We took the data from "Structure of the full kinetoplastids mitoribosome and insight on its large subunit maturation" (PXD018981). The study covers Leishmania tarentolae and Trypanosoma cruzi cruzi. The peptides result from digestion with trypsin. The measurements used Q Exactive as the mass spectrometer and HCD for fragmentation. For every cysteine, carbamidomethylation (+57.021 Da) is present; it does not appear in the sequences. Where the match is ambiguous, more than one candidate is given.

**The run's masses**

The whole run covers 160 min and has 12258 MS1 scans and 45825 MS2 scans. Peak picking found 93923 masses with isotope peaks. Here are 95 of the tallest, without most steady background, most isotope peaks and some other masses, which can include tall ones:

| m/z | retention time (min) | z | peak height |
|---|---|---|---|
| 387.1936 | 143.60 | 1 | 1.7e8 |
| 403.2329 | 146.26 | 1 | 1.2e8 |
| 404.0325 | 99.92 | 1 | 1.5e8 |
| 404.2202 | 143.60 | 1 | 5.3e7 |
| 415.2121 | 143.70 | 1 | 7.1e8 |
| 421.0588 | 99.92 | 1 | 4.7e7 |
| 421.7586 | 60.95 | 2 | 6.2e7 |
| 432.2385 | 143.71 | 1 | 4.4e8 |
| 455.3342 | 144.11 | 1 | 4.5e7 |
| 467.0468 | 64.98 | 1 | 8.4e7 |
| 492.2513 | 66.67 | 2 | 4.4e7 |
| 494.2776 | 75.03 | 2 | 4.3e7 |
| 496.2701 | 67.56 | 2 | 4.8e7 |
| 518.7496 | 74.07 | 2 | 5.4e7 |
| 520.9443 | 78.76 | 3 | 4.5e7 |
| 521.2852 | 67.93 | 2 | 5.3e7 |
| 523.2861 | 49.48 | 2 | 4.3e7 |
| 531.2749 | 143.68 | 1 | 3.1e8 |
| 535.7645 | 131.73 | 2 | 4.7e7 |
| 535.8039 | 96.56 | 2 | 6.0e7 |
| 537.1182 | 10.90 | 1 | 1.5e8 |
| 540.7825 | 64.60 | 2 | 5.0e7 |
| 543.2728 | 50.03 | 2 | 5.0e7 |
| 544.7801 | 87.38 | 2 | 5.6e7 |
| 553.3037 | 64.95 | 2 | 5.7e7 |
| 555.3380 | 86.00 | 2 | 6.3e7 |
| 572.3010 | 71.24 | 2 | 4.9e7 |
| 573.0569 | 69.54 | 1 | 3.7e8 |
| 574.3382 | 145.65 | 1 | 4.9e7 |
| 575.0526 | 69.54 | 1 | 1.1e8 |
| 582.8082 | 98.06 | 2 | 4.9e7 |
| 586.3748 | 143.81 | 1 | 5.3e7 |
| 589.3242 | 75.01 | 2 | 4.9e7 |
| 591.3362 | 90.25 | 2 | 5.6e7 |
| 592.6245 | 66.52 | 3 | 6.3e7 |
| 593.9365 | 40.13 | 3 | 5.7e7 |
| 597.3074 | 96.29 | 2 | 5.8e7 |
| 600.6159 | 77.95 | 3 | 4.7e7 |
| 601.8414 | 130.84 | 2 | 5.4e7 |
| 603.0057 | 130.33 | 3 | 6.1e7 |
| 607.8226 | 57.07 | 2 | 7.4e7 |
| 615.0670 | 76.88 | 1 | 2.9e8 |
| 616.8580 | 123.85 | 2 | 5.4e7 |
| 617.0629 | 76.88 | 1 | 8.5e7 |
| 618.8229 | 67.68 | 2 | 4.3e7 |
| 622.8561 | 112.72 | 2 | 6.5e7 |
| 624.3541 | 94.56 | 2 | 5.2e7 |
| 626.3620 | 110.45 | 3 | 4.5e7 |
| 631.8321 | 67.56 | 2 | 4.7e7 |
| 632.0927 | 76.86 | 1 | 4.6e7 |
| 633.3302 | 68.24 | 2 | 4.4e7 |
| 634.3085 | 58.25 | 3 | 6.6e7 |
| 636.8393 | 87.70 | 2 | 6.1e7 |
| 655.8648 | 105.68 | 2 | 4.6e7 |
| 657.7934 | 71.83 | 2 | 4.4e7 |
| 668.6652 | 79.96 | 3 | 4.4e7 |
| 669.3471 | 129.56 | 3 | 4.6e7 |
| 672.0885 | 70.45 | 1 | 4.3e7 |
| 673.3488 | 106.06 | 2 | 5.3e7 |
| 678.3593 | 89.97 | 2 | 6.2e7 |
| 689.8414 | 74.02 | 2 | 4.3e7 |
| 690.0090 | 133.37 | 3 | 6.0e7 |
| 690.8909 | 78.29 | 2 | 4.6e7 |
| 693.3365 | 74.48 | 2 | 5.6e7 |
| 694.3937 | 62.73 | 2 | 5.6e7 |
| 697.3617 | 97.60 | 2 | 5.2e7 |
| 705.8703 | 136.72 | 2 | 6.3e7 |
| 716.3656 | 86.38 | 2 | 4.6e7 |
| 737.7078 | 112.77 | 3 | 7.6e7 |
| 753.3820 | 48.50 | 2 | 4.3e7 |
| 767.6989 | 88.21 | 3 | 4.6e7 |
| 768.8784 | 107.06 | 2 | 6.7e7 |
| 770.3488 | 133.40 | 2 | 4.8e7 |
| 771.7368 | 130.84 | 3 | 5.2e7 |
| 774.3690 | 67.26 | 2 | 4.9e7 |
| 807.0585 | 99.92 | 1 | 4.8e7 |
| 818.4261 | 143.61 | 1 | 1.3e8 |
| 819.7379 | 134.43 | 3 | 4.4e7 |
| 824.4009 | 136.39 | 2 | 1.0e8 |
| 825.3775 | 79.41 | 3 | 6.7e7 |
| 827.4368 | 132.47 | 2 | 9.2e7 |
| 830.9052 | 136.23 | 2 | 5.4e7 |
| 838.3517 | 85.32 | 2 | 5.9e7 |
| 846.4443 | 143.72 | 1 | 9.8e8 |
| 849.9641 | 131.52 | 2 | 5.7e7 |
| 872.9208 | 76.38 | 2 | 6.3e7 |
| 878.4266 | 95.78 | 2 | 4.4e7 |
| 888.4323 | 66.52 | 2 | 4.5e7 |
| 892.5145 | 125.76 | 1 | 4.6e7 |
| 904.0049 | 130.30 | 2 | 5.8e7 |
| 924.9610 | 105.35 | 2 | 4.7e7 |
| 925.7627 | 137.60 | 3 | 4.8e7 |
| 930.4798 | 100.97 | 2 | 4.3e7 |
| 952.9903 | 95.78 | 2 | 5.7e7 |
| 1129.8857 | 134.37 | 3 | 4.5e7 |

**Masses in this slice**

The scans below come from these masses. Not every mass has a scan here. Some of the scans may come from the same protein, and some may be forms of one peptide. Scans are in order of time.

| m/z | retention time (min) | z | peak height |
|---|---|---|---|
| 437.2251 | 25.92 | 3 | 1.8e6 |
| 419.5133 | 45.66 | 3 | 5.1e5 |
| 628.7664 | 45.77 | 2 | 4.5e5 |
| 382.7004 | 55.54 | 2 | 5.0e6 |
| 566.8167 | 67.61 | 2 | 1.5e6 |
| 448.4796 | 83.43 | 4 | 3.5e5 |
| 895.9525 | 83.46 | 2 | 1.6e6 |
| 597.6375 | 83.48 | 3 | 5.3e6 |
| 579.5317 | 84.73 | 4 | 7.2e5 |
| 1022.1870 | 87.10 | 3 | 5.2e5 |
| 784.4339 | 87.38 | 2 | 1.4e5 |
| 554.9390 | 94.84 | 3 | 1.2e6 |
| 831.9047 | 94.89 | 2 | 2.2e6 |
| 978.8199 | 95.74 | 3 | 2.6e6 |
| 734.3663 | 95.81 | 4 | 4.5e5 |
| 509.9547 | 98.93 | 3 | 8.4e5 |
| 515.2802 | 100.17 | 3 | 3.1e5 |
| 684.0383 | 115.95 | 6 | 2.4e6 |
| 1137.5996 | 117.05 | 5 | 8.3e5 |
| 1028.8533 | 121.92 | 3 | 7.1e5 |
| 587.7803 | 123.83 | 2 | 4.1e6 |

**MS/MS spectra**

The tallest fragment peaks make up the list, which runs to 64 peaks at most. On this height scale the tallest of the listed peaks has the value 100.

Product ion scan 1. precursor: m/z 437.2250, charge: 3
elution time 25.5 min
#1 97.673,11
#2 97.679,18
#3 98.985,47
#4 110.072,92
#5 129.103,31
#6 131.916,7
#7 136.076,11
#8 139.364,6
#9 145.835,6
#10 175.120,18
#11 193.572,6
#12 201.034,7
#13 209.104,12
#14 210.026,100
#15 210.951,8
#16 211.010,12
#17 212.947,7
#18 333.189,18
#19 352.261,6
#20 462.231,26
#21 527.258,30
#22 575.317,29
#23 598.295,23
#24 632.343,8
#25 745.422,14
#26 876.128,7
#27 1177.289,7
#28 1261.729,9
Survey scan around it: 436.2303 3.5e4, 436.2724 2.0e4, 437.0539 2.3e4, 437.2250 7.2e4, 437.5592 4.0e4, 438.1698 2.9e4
ID: unknown

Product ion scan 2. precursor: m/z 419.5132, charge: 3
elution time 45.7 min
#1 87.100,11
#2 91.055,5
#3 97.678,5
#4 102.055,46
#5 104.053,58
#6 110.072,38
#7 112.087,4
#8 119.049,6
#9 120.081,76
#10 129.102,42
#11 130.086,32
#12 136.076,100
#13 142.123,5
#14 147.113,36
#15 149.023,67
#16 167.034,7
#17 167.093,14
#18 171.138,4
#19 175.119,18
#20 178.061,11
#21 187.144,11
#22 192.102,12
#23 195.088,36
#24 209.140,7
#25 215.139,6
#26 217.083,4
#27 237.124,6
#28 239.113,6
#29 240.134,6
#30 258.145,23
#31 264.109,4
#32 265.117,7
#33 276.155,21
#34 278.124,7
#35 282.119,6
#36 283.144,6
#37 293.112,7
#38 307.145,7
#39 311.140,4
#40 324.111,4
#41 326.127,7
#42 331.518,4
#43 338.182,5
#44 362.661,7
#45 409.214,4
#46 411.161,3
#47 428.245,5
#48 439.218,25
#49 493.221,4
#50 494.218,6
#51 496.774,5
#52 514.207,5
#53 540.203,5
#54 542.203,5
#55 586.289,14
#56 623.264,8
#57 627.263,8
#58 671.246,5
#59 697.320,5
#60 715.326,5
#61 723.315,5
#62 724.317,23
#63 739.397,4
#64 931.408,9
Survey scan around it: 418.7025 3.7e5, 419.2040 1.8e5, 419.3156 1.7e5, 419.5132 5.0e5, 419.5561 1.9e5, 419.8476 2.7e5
ID: MGHSEEFYEK
Probability: 99%
Not ruled out: -
Source protein: Ribosomal protein l7/l12-like protein (LtaPh_1401400, A0A640KCL6)
Fragment annotation: [(136.076, "Y immonium"), (120.081, "F immonium"), (104.053, "M immonium"), (102.055, "E immonium"), (129.102, "y1-H2O+"), (110.072, "H immonium"), (147.113, "y1+"), (195.088, "internal-GH"), (130.086, "y1-NH3+"), (439.218, "y3+"), (258.145, "y2-H2O+"), (276.155, "y2+"), (167.093, "internal-GH-CO"), (586.289, "y4+"), (931.408, "y7+"), (265.117, "internal-YE-CO"), (293.112, "internal-YE"), (326.127, "b3+"), (282.119, "internal-GHS"), (514.207, "a5+"), (542.203, "b5+"), (715.326, "y5+"), (697.320, "y5-H2O+"), (671.246, "b6+"), (217.083, "internal-SE"), (264.109, "internal-GHS-H2O"), (311.140, "y7+++"), (411.161, "internal-GHSE")]

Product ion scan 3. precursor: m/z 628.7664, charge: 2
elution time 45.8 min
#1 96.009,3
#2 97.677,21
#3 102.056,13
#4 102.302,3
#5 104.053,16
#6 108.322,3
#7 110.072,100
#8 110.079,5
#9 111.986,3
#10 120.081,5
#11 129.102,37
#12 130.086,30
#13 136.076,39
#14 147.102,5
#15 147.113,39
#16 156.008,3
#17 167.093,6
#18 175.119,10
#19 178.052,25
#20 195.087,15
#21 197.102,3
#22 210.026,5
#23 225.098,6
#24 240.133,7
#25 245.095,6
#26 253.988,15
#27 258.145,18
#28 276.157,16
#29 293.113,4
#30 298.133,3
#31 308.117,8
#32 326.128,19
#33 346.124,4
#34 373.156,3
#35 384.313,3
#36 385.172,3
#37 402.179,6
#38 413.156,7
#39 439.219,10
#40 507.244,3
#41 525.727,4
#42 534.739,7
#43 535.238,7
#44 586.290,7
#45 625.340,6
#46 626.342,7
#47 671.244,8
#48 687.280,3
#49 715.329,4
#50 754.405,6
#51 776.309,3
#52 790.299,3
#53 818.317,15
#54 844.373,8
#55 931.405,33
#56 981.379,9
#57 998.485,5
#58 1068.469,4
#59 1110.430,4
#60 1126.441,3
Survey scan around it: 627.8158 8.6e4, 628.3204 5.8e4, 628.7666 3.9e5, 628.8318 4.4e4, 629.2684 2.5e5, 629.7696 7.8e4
Same neutral mass as scan 2, at another charge and at about the same time. Recurring here: that scan's b3+, b6+, y1+, y2+, y3+, y4+, y5+ and y7+.
ID: MGHSEEFYEK
Probability: 99%
Not ruled out: -
Source protein: Ribosomal protein l7/l12-like protein (LtaPh_1401400, A0A640KCL6)
Fragment annotation: [(110.072, "H immonium"), (136.076, "Y immonium"), (147.113, "y1+"), (129.102, "y1-H2O+"), (931.405, "y7+"), (130.086, "y1-NH3+"), (326.128, "b3+"), (258.145, "y2-H2O+"), (276.157, "y2+"), (104.053, "M immonium"), (818.317, "b7+"), (195.087, "internal-GH"), (102.056, "E immonium"), (439.219, "y3+"), (981.379, "b8+"), (671.244, "b6+"), (308.117, "b3-H2O+"), (844.373, "y6+"), (413.156, "b4+"), (535.238, "y8++ isotope"), (534.739, "y8++"), (586.290, "y4+"), (167.093, "internal-GH-CO"), (225.098, "internal-HS"), (120.081, "F immonium"), (346.124, "internal-SEE"), (1068.469, "y8+"), (293.113, "internal-YE"), (1110.430, "b9+"), (525.727, "y8-H2O++"), (715.329, "y5+"), (197.102, "internal-HS-CO"), (298.133, "a3+")]

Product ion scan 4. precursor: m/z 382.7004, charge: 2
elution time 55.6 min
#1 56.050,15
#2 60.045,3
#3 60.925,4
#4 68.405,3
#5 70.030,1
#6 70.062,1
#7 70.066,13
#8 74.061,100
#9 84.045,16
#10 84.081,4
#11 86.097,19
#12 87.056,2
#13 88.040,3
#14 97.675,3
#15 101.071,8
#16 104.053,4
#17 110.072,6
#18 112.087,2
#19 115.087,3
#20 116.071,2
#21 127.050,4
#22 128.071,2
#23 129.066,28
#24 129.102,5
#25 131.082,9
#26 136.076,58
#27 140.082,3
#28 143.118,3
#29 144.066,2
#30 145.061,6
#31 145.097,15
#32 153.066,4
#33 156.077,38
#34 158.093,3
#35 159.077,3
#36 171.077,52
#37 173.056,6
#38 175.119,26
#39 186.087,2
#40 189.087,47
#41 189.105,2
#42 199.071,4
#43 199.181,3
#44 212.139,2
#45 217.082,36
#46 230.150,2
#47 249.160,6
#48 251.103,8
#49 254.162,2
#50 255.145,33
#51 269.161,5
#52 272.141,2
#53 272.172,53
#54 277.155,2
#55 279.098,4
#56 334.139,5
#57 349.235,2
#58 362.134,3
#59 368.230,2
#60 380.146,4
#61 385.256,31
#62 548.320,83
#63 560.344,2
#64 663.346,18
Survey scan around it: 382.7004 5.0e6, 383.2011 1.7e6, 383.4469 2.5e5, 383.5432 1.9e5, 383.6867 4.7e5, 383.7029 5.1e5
ID: no confident match

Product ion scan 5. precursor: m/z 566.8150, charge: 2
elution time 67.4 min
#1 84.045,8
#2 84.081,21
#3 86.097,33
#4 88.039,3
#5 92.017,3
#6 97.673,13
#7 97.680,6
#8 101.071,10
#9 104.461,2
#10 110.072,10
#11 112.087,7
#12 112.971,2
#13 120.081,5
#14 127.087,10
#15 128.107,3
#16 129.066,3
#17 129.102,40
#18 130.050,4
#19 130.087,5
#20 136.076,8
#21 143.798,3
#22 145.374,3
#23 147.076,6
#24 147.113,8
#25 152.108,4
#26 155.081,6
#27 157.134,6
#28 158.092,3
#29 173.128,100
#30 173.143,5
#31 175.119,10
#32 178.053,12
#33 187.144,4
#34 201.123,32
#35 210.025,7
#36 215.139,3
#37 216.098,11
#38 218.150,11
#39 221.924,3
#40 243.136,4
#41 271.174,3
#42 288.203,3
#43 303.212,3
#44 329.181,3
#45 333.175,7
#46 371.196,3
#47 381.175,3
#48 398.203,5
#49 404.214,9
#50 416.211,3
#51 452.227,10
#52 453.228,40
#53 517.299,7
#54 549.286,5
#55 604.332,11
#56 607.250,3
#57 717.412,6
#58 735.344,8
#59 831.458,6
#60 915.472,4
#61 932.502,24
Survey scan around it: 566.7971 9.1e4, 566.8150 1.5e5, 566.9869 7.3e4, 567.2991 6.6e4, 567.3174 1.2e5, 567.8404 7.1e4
ID: TVTNLSIADAK
Probability: 99%
Not ruled out: -
Source protein: Ribosomal protein l7/l12-like protein (LtaPh_1401400, A0A640KCL6)
Fragment annotation: [(173.128, "a2+"), (129.102, "y1-H2O+"), (86.097, "L/I immonium"), (201.123, "b2+"), (932.502, "y9+"), (84.081, "K-NH3 immonium"), (216.098, "internal-TN"), (218.150, "y2+"), (604.332, "y6+"), (404.214, "y4+"), (147.113, "y1+"), (517.299, "y5+"), (333.175, "y3+"), (717.412, "y7+"), (831.458, "y8+"), (130.087, "y1-NH3+"), (398.203, "b4-H2O+"), (915.472, "b9+"), (416.211, "b4+"), (88.039, "D immonium"), (329.181, "internal-TNL")]

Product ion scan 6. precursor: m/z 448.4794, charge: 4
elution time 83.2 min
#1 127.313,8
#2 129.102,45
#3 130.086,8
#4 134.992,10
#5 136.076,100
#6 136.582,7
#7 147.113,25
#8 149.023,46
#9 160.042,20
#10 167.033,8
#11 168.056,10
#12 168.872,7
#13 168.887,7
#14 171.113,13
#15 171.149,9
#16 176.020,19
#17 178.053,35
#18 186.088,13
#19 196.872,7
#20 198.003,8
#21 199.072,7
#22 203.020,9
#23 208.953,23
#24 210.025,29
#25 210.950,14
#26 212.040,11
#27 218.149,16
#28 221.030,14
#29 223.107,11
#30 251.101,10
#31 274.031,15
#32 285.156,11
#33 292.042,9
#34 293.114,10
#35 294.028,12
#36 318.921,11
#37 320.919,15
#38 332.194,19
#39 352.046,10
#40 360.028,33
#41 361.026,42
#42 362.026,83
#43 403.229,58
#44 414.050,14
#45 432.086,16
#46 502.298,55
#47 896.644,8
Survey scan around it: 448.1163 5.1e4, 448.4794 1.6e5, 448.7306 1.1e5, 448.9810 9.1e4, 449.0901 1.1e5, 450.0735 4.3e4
ID: KKFEYSYEDVVANAK
Probability: 90%
Not ruled out: -
Source protein: Uncharacterized protein (LtaPh_3307201, A0A640KRR6)
Fragment annotation: [(136.076, "Y immonium"), (403.229, "y4+"), (502.298, "y5+"), (129.102, "b2++"), (147.113, "y1+"), (332.194, "y3+"), (218.149, "y2+"), (285.156, "internal-VAN"), (130.086, "y1-NH3+")]

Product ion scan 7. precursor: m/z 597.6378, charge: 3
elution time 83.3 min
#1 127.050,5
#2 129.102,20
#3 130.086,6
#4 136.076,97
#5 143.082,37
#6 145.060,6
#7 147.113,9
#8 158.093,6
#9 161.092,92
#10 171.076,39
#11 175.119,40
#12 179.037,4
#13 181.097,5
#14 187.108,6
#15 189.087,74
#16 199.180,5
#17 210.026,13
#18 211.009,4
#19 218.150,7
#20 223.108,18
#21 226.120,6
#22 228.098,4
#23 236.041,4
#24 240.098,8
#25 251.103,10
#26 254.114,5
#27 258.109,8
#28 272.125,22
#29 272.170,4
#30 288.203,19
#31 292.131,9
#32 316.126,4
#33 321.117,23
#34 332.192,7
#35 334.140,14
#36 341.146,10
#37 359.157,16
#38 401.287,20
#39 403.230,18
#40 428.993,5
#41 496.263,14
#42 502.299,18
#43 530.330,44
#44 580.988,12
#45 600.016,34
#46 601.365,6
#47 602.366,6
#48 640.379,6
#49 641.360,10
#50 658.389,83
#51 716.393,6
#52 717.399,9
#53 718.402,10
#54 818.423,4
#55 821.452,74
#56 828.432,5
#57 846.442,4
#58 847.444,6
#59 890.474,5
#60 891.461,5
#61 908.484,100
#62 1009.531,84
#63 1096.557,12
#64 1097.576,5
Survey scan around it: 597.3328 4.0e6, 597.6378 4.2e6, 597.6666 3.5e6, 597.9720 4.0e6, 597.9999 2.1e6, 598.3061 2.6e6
The same neutral mass as scan 6, at another charge and at about the same time. Recurring here: that scan's b2++, y1+, y2+, y3+, y4+ and y5+.
ID: KKFEYSYEDVVANAK
Probability: 99%
Not ruled out: -
Source protein: Uncharacterized protein (LtaPh_3307201, A0A640KRR6)
Fragment annotation: [(136.076, "Y immonium"), (129.102, "b2++"), (502.299, "y5+"), (403.230, "y4+"), (147.113, "y1+"), (218.150, "y2+"), (332.192, "y3+"), (130.086, "y1-NH3+"), (716.393, "y7+"), (601.365, "y6+")]

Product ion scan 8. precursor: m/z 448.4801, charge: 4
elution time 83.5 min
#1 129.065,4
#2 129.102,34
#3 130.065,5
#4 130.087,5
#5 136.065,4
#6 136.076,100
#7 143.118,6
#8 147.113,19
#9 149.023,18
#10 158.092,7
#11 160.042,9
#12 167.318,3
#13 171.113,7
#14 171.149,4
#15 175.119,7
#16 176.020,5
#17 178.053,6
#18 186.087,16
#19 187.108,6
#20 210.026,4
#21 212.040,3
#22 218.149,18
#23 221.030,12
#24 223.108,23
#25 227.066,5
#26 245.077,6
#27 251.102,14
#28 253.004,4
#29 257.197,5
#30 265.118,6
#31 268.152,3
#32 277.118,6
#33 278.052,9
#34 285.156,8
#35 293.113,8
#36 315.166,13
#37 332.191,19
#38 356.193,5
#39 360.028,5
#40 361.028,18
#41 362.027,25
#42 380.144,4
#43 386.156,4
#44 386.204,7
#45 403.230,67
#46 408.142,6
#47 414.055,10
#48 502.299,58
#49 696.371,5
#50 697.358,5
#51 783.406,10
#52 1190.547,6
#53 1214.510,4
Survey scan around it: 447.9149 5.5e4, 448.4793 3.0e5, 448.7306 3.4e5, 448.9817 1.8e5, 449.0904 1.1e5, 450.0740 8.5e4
Same neutral mass as scan 7, in a different charge state and at about the same time. The peaks in common include that scan's b2++, y1+, y2+, y3+, y4+ and y5+.
ID: KKFEYSYEDVVANAK
Probability: 99%
Not ruled out: -
Source protein: Uncharacterized protein (LtaPh_3307201, A0A640KRR6)
Fragment annotation: [(136.076, "Y immonium"), (403.230, "y4+"), (502.299, "y5+"), (129.102, "b2++"), (223.108, "internal-YS-CO"), (147.113, "y1+"), (332.191, "y3+"), (218.149, "y2+"), (186.087, "internal-AN"), (251.102, "internal-YS"), (315.166, "y3-NH3+"), (783.406, "b6+"), (285.156, "internal-VAN"), (293.113, "internal-EY"), (171.113, "internal-VA"), (386.204, "y4-NH3+"), (158.092, "internal-AN-CO"), (277.118, "internal-FE"), (245.077, "internal-ED"), (408.142, "internal-YED"), (1190.547, "b9+"), (265.118, "internal-EY-CO"), (143.118, "internal-VA-CO"), (356.193, "internal-VANA"), (696.371, "b5+"), (257.197, "b2+"), (227.066, "internal-ED-H2O"), (130.087, "y1-NH3+"), (380.144, "internal-EYS")]

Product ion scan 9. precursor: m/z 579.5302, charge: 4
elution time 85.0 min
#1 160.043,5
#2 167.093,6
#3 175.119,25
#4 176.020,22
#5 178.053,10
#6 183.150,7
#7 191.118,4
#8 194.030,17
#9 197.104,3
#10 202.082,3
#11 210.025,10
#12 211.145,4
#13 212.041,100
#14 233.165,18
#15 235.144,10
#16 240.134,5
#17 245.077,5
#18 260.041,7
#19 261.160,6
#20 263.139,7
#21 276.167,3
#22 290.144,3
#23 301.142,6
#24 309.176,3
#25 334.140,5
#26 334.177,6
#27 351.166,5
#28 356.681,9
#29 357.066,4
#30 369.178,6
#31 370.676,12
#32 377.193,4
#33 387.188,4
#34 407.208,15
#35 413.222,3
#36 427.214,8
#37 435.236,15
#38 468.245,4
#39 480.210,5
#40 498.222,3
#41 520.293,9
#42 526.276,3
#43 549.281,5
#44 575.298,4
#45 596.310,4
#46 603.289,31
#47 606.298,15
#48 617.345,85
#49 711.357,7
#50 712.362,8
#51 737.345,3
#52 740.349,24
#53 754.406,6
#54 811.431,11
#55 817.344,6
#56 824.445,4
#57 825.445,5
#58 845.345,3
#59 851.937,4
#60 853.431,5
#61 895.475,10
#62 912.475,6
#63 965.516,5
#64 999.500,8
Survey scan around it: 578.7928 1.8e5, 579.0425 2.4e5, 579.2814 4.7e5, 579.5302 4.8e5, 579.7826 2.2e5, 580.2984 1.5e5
ID: unidentified
Seems to contain ions of: GRYPEHLFADESTGHPIMTR [z=4] - y1+ 175.119, y2+ 276.167, b3+ 377.193, y3+ 407.208, y4+ 520.293, b5+ 603.289, y5+ 617.345, b6+ 740.349, y6+ 754.406, b7+ 853.431, y8+ 912.475, y9+ 999.500

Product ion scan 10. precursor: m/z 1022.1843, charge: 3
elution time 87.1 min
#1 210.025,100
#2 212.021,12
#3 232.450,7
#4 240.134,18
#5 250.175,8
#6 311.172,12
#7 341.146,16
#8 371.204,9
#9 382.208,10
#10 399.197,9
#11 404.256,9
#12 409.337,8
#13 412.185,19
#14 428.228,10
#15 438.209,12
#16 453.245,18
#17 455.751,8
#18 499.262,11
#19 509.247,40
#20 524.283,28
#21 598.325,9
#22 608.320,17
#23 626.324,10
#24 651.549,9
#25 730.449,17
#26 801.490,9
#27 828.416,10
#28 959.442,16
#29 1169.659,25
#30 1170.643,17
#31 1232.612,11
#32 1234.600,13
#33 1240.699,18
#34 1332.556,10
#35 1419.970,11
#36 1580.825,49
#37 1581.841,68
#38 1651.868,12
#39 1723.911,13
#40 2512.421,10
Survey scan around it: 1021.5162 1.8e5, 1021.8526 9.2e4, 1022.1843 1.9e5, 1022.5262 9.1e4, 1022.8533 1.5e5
ID: GLGGGGGAVMMAPAAAAAAPAGDAPAAEAPKTEKK with an M+2 precursor
Probability: 90%
Not ruled out: -
Source protein: Ribosomal protein l7/l12-like protein (LtaPh_1401400, A0A640KCL6)
Fragment annotation: [(1581.841, "y16+ isotope"), (1580.825, "y16+"), (509.247, "b8-H2O+"), (1169.659, "y11+"), (412.185, "internal-PAGDA"), (453.245, "internal-PAAAAA"), (240.134, "internal-APA"), (1240.699, "y12+"), (730.449, "y6+"), (608.320, "b9-H2O+"), (341.146, "internal-PAGD"), (959.442, "b12+"), (438.209, "b7-H2O+"), (311.172, "internal-APAA"), (1651.868, "y17+"), (382.208, "internal-PAAAA"), (626.324, "b9+"), (801.490, "y7+"), (399.197, "b6+"), (371.204, "a6+"), (404.256, "y3+")]

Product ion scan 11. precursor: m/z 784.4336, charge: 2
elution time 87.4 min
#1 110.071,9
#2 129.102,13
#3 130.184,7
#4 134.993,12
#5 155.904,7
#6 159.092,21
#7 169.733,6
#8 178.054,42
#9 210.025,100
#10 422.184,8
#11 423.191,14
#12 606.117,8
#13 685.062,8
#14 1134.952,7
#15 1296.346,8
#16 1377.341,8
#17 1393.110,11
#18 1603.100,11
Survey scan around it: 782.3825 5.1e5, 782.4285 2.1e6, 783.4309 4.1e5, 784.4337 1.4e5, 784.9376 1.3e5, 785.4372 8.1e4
ID: no reliable match

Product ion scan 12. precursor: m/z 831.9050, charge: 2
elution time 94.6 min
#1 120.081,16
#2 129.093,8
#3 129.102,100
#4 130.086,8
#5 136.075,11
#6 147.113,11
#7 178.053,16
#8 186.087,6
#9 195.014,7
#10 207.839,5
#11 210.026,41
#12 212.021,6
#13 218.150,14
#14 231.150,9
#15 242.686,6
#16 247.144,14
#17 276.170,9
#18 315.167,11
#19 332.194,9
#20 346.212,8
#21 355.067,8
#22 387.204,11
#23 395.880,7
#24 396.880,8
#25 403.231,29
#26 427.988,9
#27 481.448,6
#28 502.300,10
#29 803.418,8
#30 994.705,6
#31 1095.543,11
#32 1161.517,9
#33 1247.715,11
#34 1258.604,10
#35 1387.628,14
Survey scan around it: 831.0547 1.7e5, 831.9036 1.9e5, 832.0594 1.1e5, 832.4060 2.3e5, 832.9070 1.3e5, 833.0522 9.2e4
Compared with scan 6, the neutral mass is about 128.09 Da lighter. Shared peaks include that scan's y1+, y2+, y3+, y4+ and y5+.
ID: KFEYSYEDVVANAK
Probability: 99%
Not ruled out: -
Source protein: Uncharacterized protein (LtaPh_3307201, A0A640KRR6)
Fragment annotation: [(129.102, "y1-H2O+"), (403.231, "y4+"), (120.081, "F immonium"), (1387.628, "y12+"), (218.150, "y2+"), (1095.543, "y10+"), (315.167, "y3-NH3+"), (387.204, "b3-H2O+"), (136.075, "Y immonium"), (147.113, "y1+"), (1258.604, "y11+"), (502.300, "y5+"), (276.170, "b2+"), (332.194, "y3+"), (1161.517, "b9+"), (130.086, "y1-NH3+")]

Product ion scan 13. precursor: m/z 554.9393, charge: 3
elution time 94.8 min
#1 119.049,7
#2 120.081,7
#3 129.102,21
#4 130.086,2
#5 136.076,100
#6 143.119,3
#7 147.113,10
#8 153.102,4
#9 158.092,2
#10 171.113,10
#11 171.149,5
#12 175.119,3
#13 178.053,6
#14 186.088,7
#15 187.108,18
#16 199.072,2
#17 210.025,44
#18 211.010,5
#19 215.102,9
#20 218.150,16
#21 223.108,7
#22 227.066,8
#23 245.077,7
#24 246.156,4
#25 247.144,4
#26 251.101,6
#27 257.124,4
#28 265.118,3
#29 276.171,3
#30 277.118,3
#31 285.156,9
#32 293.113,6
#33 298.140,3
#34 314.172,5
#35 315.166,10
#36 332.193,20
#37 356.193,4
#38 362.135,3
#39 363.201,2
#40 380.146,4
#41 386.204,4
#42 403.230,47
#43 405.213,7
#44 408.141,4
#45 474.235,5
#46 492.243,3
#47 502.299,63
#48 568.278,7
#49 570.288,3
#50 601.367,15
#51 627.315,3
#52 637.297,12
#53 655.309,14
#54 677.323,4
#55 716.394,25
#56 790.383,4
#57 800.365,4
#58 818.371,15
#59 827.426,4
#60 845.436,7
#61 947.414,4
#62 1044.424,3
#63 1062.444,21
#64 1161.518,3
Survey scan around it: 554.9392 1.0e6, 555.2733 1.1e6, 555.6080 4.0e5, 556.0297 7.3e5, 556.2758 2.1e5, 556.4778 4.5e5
The same neutral mass as scan 12, in a different charge state and at about the same time. Shared peaks include scan 12's b2+, b9+, y1+, y2+, y3+, y4+ and y5+.
ID: KFEYSYEDVVANAK
Probability: 99%
Not ruled out: -
Source protein: Uncharacterized protein (LtaPh_3307201, A0A640KRR6)
Fragment annotation: [(136.076, "Y immonium"), (502.299, "y5+"), (403.230, "y4+"), (716.394, "y7+"), (129.102, "y1-H2O+"), (1062.444, "b8+"), (332.193, "y3+"), (187.108, "internal-DV-CO"), (218.150, "y2+"), (818.371, "b6+"), (601.367, "y6+"), (655.309, "b5+"), (637.297, "b5-H2O+"), (315.166, "y3-NH3+"), (147.113, "y1+"), (171.113, "internal-VA"), (285.156, "internal-VAN"), (215.102, "internal-DV"), (227.066, "internal-ED-H2O"), (120.081, "F immonium"), (223.108, "internal-YS-CO"), (568.278, "b4+"), (405.213, "b3+"), (186.088, "internal-AN"), (245.077, "internal-ED"), (845.436, "y8+"), (293.113, "internal-EY"), (251.101, "internal-YS"), (314.172, "internal-DVV"), (386.204, "y4-NH3+"), (356.193, "internal-VANA"), (947.414, "b7+"), (800.365, "b6-H2O+"), (790.383, "a6+"), (408.141, "internal-YED"), (827.426, "y8-H2O+"), (257.124, "internal-ANA"), (380.146, "internal-EYS"), (265.118, "internal-EY-CO"), (362.135, "internal-EYS-H2O"), (277.118, "internal-FE"), (627.315, "a5+"), (1161.518, "b9+"), (143.119, "internal-VA-CO"), (276.171, "b2+"), (1044.424, "b8-H2O+"), (158.092, "internal-AN-CO"), (130.086, "y1-NH3+")]

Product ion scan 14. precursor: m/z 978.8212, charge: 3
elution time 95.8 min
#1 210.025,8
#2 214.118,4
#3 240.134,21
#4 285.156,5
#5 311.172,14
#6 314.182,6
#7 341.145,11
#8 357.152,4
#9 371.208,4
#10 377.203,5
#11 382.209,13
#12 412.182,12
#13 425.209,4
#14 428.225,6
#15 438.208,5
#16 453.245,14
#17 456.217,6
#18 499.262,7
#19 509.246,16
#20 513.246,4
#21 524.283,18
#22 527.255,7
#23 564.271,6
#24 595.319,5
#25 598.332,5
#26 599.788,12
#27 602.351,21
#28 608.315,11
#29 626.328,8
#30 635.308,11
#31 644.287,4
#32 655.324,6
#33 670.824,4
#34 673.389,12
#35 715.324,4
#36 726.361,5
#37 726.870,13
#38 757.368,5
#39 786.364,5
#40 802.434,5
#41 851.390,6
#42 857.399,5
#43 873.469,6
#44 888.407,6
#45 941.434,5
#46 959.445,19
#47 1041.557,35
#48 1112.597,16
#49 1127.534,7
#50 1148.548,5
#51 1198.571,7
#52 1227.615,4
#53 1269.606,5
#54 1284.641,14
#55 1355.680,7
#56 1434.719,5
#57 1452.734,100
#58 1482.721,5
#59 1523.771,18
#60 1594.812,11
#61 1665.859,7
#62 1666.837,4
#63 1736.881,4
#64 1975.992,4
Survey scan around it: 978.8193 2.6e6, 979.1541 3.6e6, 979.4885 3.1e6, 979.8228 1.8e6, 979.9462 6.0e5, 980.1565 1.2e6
ID: GLGGGGGAVMMAPAAAAAAPAGDAPAAEAPKTEK
Probability: 99%
Not ruled out: -
Source protein: Ribosomal protein l7/l12-like protein (LtaPh_1401400, A0A640KCL6)
Fragment annotation: [(1452.734, "y15+"), (1041.557, "y10+"), (602.351, "y5+"), (240.134, "internal-APA"), (959.445, "b12+"), (1523.771, "y16+"), (1112.597, "y11+"), (509.246, "b8-H2O+"), (453.245, "internal-PAAAAA"), (311.172, "internal-APAA"), (1284.641, "y13+"), (382.209, "internal-PAAAA"), (726.870, "y15++"), (412.182, "internal-PAGDA"), (673.389, "y6+"), (341.145, "internal-PAGD"), (608.315, "b9-H2O+"), (1594.812, "y17+"), (626.328, "b9+"), (1198.571, "b15+"), (1127.534, "b14+"), (527.255, "b8+"), (1665.859, "y18+"), (499.262, "a8+"), (1355.680, "y14+"), (873.469, "y8+"), (888.407, "b11+"), (456.217, "b7+"), (428.225, "a7+"), (802.434, "y7+"), (1482.721, "b19+"), (285.156, "b4+"), (438.208, "b7-H2O+"), (941.434, "b12-H2O+"), (1434.719, "y15-H2O+"), (757.368, "b10+"), (1269.606, "b16+"), (598.332, "a9+"), (377.203, "y3+"), (1227.615, "y12+"), (1736.881, "y19+"), (1975.992, "y22+"), (214.118, "internal-AAA")]

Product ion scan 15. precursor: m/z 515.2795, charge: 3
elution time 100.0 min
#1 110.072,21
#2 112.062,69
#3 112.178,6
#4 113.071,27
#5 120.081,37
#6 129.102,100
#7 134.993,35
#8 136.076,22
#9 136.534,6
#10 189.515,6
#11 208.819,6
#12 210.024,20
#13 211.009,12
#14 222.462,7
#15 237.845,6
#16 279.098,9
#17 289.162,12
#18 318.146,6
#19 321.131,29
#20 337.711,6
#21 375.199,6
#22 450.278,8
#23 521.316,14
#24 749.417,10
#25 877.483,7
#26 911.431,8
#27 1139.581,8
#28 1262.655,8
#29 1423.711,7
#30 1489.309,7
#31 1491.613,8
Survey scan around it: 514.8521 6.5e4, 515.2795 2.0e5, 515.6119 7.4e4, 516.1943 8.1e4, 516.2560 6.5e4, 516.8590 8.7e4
ID: LKYDFQDLAFRK
Probability: 90%
Not ruled out: -
Source protein: Uncharacterized protein (LtaPh_3307201, A0A640KRR6)
Fragment annotation: [(129.102, "y1-H2O+"), (120.081, "F immonium"), (136.076, "Y immonium"), (521.316, "y4+"), (749.417, "y6+"), (1139.581, "y9+"), (450.278, "y3+"), (877.483, "y7+")]

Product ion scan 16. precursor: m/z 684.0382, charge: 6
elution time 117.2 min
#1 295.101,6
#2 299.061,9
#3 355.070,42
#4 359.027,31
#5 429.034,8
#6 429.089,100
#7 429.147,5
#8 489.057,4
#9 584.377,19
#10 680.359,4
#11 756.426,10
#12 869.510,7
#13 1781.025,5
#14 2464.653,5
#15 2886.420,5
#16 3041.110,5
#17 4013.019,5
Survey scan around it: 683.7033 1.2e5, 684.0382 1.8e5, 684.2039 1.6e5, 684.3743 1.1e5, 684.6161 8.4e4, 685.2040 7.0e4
ID: none found

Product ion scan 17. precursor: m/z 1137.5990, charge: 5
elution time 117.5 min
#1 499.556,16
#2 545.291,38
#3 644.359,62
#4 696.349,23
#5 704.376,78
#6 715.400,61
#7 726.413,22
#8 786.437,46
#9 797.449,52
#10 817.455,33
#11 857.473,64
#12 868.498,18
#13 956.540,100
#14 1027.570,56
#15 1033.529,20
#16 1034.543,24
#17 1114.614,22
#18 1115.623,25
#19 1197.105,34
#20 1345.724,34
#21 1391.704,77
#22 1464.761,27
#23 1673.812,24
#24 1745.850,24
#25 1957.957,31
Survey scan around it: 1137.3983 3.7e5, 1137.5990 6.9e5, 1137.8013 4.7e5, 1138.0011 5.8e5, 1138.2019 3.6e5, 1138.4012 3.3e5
ID: none found

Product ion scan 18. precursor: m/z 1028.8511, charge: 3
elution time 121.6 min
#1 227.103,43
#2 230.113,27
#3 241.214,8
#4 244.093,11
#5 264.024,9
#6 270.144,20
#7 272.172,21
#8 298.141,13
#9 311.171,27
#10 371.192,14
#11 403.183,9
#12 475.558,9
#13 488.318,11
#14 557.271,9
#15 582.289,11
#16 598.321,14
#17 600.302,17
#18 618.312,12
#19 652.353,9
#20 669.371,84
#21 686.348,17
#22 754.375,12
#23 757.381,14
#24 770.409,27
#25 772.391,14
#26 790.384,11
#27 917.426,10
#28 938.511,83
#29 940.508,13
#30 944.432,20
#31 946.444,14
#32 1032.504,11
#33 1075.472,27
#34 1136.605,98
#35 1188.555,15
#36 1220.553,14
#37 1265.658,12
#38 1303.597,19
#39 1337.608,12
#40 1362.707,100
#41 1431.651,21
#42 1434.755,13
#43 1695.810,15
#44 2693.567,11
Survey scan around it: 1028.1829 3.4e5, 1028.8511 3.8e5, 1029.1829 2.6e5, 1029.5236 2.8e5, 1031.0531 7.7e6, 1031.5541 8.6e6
ID: unknown
Seems to contain ions of: TQTSTVTASSPVNIFDAPEPTPATPASAAPR [z=3] - b2+ 230.113, y2+ 272.172, b6+ 618.312, y7+ 669.371, y10+ 938.511, y12+ 1136.605, y14+ 1362.707

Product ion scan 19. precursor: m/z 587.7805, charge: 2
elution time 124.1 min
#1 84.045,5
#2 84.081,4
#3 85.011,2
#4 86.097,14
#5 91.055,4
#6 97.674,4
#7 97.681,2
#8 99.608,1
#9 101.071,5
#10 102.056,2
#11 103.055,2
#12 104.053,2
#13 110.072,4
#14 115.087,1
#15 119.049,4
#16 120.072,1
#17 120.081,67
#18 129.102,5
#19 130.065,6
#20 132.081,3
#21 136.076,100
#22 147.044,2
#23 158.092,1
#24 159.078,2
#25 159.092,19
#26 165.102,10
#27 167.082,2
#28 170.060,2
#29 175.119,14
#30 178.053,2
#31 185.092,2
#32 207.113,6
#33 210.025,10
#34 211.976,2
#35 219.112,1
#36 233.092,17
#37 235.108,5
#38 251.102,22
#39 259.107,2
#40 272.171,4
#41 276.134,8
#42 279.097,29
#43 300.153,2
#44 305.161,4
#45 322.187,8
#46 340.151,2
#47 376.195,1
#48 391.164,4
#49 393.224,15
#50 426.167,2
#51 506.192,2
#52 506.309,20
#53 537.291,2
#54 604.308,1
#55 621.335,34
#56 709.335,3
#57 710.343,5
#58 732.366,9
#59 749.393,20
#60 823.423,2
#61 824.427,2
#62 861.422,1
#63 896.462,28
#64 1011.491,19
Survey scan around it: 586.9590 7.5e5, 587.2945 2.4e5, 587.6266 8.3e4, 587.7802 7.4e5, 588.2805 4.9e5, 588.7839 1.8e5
ID: YDFQDLAFR
Probability: 99%
Not ruled out: -
Source protein: Uncharacterized protein (LtaPh_3307201, A0A640KRR6)
Fragment annotation: [(136.076, "Y immonium"), (120.081, "F immonium"), (621.335, "y5+"), (279.097, "b2+"), (896.462, "y7+"), (251.102, "a2+"), (749.393, "y6+"), (506.309, "y4+"), (1011.491, "y8+"), (393.224, "y3+"), (175.119, "y1+"), (86.097, "L/I immonium"), (732.366, "y6-NH3+"), (276.134, "internal-FQ"), (322.187, "y2+"), (101.071, "Q immonium"), (84.045, "Q-NH3 immonium"), (391.164, "internal-DFQ"), (305.161, "y2-NH3+"), (426.167, "b3+"), (300.153, "internal-DLA"), (376.195, "y3-NH3+"), (158.092, "y1-NH3+"), (604.308, "y5-NH3+"), (219.112, "internal-AF")]

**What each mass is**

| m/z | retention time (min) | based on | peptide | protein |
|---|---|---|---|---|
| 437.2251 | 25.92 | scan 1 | not assigned | - |
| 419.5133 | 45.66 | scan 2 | MGHSEEFYEK | Ribosomal protein l7/l12-like protein (A0A640KCL6) |
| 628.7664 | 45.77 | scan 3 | MGHSEEFYEK | Ribosomal protein l7/l12-like protein (A0A640KCL6) |
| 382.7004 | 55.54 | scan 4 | not assigned | - |
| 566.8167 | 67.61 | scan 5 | TVTNLSIADAK | Ribosomal protein l7/l12-like protein (A0A640KCL6) |
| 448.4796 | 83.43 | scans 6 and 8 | KKFEYSYEDVVANAK | Uncharacterized protein (A0A640KRR6) |
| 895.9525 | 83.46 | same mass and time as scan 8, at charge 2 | KKFEYSYEDVVANAK | Uncharacterized protein (A0A640KRR6) |
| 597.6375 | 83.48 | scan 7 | KKFEYSYEDVVANAK | Uncharacterized protein (A0A640KRR6) |
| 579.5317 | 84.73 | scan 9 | not assigned | - |
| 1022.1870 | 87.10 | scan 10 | GLGGGGGAVMMAPAAAAAAPAGDAPAAEAPKTEKK with an M+2 precursor | Ribosomal protein l7/l12-like protein (A0A640KCL6) |
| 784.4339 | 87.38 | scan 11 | not assigned | - |
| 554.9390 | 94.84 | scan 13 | KFEYSYEDVVANAK | Uncharacterized protein (A0A640KRR6) |
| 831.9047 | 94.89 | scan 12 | KFEYSYEDVVANAK | Uncharacterized protein (A0A640KRR6) |
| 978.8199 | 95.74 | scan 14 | GLGGGGGAVMMAPAAAAAAPAGDAPAAEAPKTEK | Ribosomal protein l7/l12-like protein (A0A640KCL6) |
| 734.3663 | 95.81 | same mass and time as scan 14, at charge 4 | GLGGGGGAVMMAPAAAAAAPAGDAPAAEAPKTEK | Ribosomal protein l7/l12-like protein (A0A640KCL6) |
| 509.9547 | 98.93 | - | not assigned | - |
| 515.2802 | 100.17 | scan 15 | LKYDFQDLAFRK | Uncharacterized protein (A0A640KRR6) |
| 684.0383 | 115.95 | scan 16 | not assigned | - |
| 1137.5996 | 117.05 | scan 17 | not assigned | - |
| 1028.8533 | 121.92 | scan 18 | not assigned | - |
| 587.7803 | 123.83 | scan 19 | YDFQDLAFR | Uncharacterized protein (A0A640KRR6) |

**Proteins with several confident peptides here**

- Scans 2, 3, 5, 10 and 14: 4 peptides of Ribosomal protein l7/l12-like protein (LtaPh_1401400, A0A640KCL6). These scans cover residues 58-67, 72-106 and 134-144 of its 180 residues.
- Scans 6, 7, 8, 12, 13, 15 and 19: 4 peptides of Uncharacterized protein (LtaPh_3307201, A0A640KRR6). These scans cover residues 123-148 of its 152 residues.